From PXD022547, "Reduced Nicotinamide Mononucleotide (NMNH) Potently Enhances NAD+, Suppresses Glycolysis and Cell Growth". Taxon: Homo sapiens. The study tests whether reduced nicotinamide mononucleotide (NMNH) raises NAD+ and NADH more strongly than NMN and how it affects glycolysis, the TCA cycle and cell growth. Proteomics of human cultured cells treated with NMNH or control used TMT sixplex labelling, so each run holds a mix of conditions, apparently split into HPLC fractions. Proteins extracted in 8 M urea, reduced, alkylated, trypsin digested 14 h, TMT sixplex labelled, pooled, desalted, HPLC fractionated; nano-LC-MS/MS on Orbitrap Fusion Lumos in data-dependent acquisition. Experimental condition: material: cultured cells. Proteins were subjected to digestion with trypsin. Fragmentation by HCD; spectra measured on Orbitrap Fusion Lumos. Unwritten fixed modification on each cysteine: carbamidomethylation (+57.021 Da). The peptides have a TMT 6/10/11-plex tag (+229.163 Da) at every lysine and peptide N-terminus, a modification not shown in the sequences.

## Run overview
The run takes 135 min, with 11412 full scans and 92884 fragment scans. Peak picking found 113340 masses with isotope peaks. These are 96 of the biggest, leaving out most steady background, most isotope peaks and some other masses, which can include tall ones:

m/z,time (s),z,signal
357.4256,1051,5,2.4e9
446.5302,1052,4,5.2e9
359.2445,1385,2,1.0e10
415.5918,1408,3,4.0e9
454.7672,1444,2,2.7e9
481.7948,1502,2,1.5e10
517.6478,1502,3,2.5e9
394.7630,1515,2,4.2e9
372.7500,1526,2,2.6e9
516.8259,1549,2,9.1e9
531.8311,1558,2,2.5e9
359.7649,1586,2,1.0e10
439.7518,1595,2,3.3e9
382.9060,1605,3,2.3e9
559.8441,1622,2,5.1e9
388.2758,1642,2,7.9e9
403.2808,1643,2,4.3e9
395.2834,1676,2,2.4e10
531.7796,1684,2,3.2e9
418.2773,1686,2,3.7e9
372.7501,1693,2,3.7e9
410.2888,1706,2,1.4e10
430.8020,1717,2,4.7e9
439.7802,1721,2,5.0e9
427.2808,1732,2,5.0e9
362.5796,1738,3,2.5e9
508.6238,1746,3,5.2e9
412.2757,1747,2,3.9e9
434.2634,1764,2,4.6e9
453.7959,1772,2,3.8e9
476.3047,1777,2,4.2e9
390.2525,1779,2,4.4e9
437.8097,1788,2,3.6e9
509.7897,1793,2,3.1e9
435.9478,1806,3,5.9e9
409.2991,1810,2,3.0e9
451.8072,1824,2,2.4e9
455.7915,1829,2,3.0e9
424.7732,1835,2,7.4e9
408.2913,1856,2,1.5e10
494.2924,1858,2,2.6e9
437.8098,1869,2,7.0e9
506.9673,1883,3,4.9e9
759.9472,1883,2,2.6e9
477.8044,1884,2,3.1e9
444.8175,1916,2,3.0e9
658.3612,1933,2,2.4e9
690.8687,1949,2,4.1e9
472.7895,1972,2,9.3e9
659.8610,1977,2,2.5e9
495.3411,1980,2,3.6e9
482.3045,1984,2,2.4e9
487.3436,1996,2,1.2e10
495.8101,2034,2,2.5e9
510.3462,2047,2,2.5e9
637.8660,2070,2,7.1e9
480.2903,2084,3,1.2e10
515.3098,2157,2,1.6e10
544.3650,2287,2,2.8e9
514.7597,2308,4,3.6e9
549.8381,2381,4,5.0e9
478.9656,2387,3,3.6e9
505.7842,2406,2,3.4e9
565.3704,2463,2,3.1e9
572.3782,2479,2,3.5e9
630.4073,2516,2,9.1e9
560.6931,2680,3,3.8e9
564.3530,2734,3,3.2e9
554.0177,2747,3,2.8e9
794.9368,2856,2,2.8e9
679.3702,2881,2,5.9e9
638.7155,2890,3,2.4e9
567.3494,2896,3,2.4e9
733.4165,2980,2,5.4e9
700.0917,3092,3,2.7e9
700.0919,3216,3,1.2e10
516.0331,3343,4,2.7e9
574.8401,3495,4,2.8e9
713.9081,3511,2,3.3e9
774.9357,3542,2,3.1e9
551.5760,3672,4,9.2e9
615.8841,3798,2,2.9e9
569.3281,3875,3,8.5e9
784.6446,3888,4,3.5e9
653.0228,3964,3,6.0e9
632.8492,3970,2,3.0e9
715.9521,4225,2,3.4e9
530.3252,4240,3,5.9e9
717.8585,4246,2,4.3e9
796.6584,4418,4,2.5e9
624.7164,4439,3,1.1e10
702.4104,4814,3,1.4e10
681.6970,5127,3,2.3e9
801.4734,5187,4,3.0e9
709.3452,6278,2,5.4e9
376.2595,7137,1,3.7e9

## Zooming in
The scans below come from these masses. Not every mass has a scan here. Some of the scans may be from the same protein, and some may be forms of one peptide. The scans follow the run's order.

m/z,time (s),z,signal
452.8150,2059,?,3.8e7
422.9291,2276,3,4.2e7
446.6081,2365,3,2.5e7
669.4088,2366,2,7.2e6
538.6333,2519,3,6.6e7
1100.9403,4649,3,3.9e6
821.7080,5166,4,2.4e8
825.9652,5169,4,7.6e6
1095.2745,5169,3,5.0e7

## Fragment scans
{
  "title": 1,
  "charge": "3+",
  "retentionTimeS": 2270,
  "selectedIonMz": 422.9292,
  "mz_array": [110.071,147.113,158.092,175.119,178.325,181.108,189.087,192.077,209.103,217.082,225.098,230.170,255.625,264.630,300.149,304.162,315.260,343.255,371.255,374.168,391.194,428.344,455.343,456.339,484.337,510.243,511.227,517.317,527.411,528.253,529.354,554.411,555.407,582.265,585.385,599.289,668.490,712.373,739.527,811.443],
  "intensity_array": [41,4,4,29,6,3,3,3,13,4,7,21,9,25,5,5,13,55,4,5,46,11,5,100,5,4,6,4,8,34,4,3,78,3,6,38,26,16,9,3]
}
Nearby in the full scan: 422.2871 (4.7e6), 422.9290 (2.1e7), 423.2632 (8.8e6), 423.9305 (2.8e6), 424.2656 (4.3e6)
Proposed peptides:
1. LIVLAHSER (0.99)
Ions assigned: 110.071 is imm. H | 158.092 is y1-NH3 | 175.119 is y1 | 181.108 is internal-AH-CO | 189.087 is internal-SE-CO | 209.103 is internal-AH | 217.082 is internal-SE | 225.098 is internal-HS | 230.170 is cleaved tag | 255.625 is y4-H2O++ | 264.630 is y4++ | 300.149 is y5++ | 304.162 is y2 | 315.260 is a1 | 343.255 is b1 | 374.168 is y3-NH3 | 391.194 is y3 | 428.344 is a2 | 456.339 is b2 | 510.243 is y4-H2O | 511.227 is y4-NH3 | 527.411 is a3 | 528.253 is y4 | 555.407 is b3 | 582.265 is y5-NH3 | 599.289 is y5 | 668.490 is b4 | 712.373 is y6 | 739.527 is b5 | 811.443 is y7

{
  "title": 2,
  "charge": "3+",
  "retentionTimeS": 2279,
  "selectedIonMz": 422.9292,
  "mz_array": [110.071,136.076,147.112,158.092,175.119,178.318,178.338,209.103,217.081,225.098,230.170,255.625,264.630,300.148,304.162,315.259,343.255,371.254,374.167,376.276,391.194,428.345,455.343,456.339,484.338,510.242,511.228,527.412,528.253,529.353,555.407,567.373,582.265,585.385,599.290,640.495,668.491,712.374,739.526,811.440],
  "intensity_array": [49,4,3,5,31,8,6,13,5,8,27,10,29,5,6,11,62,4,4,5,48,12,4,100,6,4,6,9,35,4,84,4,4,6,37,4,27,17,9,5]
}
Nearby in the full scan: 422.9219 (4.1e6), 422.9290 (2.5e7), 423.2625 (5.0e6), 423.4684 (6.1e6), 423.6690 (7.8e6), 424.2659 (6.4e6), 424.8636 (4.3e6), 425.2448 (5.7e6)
Same precursor as scan 1 and at about the same time. Recurring here: that scan's y2, y3, y4, y4++, y5, y5++, y6 and y7.
Proposed peptides:
1. LIVLAHSER (0.99)
Ions assigned: 110.071 is imm. H | 158.092 is y1-NH3 | 175.119 is y1 | 209.103 is internal-AH | 217.081 is internal-SE | 225.098 is internal-HS | 230.170 is cleaved tag | 255.625 is y4-H2O++ | 264.630 is y4++ | 300.148 is y5++ | 304.162 is y2 | 315.259 is a1 | 343.255 is b1 | 374.167 is y3-NH3 | 391.194 is y3 | 428.345 is a2 | 456.339 is b2 | 510.242 is y4-H2O | 511.228 is y4-NH3 | 527.412 is a3 | 528.253 is y4 | 555.407 is b3 | 582.265 is y5-NH3 | 599.290 is y5 | 640.495 is a4 | 668.491 is b4 | 712.374 is y6 | 739.526 is b5 | 811.440 is y7

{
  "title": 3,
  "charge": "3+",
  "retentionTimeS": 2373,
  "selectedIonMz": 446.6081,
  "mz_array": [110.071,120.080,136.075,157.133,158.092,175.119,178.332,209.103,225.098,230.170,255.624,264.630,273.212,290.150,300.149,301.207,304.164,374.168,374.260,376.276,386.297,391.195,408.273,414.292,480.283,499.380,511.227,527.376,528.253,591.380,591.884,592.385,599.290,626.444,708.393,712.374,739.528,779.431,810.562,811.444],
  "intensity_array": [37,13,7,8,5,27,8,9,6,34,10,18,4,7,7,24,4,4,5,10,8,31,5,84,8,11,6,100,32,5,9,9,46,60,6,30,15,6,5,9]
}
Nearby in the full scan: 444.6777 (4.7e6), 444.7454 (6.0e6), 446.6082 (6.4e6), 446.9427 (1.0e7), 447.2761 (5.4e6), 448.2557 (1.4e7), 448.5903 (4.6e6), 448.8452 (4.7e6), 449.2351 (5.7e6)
Compared with scan 1, the neutral mass is about 71.04 Da heavier. Recurring here: scan 1's y2, y3, y4, y4++, y5, y5++, y6 and y7. Moved by the same mass: that scan's b1 to 414.292 (b2 here), b2 to 527.376 (b3 here), b3 to 626.444 (b4 here), b4 to 739.528 (b5 here), b5 to 810.562 (b6 here).
Proposed peptides:
1. ALIVLAHSER (0.99)
Ions assigned: 110.071 is imm. H | 158.092 is y1-NH3 | 175.119 is y1 | 209.103 is internal-AH | 225.098 is internal-HS | 230.170 is cleaved tag | 255.624 is y4-H2O++ | 264.630 is y4++ | 273.212 is a1 | 300.149 is y5++ | 301.207 is b1 | 304.164 is y2 | 374.168 is y3-NH3 | 386.297 is a2 | 391.195 is y3 | 414.292 is b2 | 499.380 is a3 | 511.227 is y4-NH3 | 527.376 is b3 | 528.253 is y4 | 599.290 is y5 | 626.444 is b4 | 712.374 is y6 | 739.528 is b5 | 810.562 is b6 | 811.444 is y7

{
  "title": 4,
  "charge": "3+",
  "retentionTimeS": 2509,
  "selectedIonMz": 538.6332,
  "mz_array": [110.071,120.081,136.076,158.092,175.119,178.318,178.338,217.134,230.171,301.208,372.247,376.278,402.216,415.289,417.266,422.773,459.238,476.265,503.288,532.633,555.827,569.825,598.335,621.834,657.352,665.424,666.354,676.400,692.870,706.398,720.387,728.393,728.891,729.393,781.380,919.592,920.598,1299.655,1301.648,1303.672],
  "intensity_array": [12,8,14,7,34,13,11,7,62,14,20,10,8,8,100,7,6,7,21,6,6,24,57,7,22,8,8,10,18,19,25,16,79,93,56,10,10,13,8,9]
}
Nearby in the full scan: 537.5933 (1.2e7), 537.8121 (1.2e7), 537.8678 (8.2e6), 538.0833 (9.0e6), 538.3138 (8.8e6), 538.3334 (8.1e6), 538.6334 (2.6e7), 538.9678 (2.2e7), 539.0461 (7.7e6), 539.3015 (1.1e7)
Proposed peptides:
1. AAMYDKGPFR (0.99)
Ions assigned: 120.081 is imm. F | 136.076 is imm. Y | 158.092 is y1-NH3 | 175.119 is y1 | 230.171 is cleaved tag | 301.208 is b1 | 372.247 is b2 | 402.216 is y3-NH3 | 415.289 is internal-KG | 417.266 is y5++ | 459.238 is y4-NH3 | 476.265 is y4 | 503.288 is b3 | 532.633 is precursor-H2O+++ | 569.825 is b6++ | 598.335 is b7++ | 621.834 is y8++ | 657.352 is y9++ | 666.354 is b4 | 781.380 is b5

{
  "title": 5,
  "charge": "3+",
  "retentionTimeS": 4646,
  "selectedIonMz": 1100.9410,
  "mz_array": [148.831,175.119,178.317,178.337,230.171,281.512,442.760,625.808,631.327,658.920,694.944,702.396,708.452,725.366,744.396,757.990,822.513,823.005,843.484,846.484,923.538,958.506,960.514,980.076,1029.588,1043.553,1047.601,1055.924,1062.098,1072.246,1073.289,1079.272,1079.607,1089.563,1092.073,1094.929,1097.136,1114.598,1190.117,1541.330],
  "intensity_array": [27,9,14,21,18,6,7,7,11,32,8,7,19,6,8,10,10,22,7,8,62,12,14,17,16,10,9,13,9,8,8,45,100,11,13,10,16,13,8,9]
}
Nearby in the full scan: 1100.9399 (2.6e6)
Proposed peptides:
1. KKGWEVVESDLYAM[Oxidation]NFNPIISR with an M+1 precursor (0.90)
Ions assigned: 175.119 is y1 | 230.171 is cleaved tag | 658.920 is b5++ | 708.452 is b6++ | 757.990 is b7++ | 822.513 is b8++ | 846.484 is y7 | 923.538 is b10++ | 960.514 is y8 | 980.076 is b11++ | 1079.272 is precursor-CH4SO+++ | 1079.607 is precursor-CH4SO+++ iso1 | 1089.563 is y9-H2O | 1094.929 is precursor-NH3+++ | 1097.136 is b13++ | 1114.598 is y10-CH4SO

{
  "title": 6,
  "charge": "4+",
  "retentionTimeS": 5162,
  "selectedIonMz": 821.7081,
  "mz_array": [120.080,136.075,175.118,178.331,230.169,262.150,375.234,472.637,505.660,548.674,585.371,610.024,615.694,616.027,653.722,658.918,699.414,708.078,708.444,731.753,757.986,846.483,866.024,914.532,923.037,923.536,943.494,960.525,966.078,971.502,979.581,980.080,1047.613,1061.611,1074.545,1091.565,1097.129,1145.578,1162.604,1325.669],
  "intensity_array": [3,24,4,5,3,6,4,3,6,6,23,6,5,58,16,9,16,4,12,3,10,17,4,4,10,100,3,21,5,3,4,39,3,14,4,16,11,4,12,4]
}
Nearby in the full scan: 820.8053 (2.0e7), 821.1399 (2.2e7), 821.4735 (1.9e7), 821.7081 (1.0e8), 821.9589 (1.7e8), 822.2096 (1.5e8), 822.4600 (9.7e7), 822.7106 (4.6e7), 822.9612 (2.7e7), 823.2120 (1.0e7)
Proposed peptides:
1. KKGWEVVESDLYAMNFNPIISR (0.99)
Ions assigned: 120.080 is imm. F | 136.075 is imm. Y | 175.118 is y1 | 230.169 is cleaved tag | 262.150 is y2 | 375.234 is y3 | 472.637 is b6+++ | 505.660 is b7+++ | 548.674 is b8+++ | 585.371 is y5 | 616.027 is b10+++ | 653.722 is b11+++ | 658.918 is b5++ | 699.414 is y6 | 708.078 is b12+++ | 731.753 is b13+++ | 757.986 is b7++ | 846.483 is y7 | 866.024 is b9++ | 914.532 is b10-H2O++ | 923.536 is b10++ | 943.494 is y8-NH3 | 960.525 is y8 | 980.080 is b11++ | 1061.611 is b12++ | 1074.545 is y9-NH3 | 1091.565 is y9 | 1097.129 is b13++ | 1145.578 is y10-NH3 | 1162.604 is y10 | 1325.669 is y11

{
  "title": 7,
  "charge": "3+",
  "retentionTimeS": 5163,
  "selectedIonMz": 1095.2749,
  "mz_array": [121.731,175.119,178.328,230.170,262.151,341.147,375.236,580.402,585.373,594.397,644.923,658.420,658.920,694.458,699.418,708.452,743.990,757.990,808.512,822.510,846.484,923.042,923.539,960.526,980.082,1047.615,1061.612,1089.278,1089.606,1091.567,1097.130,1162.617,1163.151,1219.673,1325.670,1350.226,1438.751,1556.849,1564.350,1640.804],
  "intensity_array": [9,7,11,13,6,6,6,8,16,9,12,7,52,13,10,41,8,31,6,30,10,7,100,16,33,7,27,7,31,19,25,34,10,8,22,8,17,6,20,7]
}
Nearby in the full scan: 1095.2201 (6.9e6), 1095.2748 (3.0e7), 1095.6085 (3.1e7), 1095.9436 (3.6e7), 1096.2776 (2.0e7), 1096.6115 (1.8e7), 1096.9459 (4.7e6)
The same neutral mass as scan 6, at another charge and at about the same time. Shared peaks include scan 6's y2, y3, y5, y6, y7, y8, y9 and y11.
Proposed peptides:
1. KKGWEVVESDLYAMNFNPIISR (0.99)
Ions assigned: 175.119 is y1 | 230.170 is cleaved tag | 262.151 is y2 | 375.236 is y3 | 585.373 is y5 | 594.397 is b4++ | 658.920 is b5++ | 699.418 is y6 | 708.452 is b6++ | 757.990 is b7++ | 822.510 is b8++ | 846.484 is y7 | 923.539 is b10++ | 960.526 is y8 | 980.082 is b11++ | 1061.612 is b12++ | 1089.278 is precursor-H2O+++ | 1089.606 is precursor-NH3+++ | 1091.567 is y9 | 1097.130 is b13++ | 1219.673 is b15++ | 1325.670 is y11 | 1350.226 is b17++ | 1438.751 is y12 | 1640.804 is y14

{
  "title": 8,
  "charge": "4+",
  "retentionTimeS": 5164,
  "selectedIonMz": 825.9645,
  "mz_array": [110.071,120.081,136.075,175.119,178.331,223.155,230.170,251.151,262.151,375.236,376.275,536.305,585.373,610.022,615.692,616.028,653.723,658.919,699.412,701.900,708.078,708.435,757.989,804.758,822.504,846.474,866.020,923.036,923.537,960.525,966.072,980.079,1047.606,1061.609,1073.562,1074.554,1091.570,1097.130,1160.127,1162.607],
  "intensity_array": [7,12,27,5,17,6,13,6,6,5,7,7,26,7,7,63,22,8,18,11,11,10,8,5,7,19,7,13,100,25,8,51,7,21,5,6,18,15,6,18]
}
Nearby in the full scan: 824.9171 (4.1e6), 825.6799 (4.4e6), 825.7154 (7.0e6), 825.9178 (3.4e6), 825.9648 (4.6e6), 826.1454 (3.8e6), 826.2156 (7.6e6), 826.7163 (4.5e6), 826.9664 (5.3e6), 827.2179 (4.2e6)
Proposed peptides:
1. KKGWEVVESDLYAM[Oxidation]NFNPIISR with an M+1 precursor (0.90)
Ions assigned: 120.081 is imm. F | 136.075 is imm. Y | 175.119 is y1 | 230.170 is cleaved tag | 262.151 is y2 | 375.236 is y3 | 585.373 is y5 | 616.028 is b10+++ | 653.723 is b11+++ | 658.919 is b5++ | 699.412 is y6 | 708.078 is b12+++ | 757.989 is b7++ | 822.504 is b8++ | 866.020 is b9++ | 923.537 is b10++ | 960.525 is y8 | 980.079 is b11++ | 1061.609 is b12++ | 1097.130 is b13++

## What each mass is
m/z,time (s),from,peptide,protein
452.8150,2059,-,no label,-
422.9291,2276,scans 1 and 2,LIVLAHSER,NQO1
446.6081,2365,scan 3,ALIVLAHSER,NQO1
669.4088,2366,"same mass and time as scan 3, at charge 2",ALIVLAHSER,NQO1
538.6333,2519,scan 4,AAMYDKGPFR,NQO1
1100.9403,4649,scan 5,KKGWEVVESDLYAM[Oxidation]NFNPIISR with an M+1 precursor,NQO1
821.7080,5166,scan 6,KKGWEVVESDLYAMNFNPIISR,NQO1
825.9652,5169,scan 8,KKGWEVVESDLYAM[Oxidation]NFNPIISR with an M+1 precursor,NQO1
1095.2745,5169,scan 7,KKGWEVVESDLYAMNFNPIISR,NQO1

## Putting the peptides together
- Scans 1, 2, 3, 4, 5, 6, 7 and 8: 4 peptides of NAD(P)H dehydrogenase [quinone] 1 (NQO1, P15559). These scans cover residues 6-15, 32-53 and 130-139 of its 274 residues.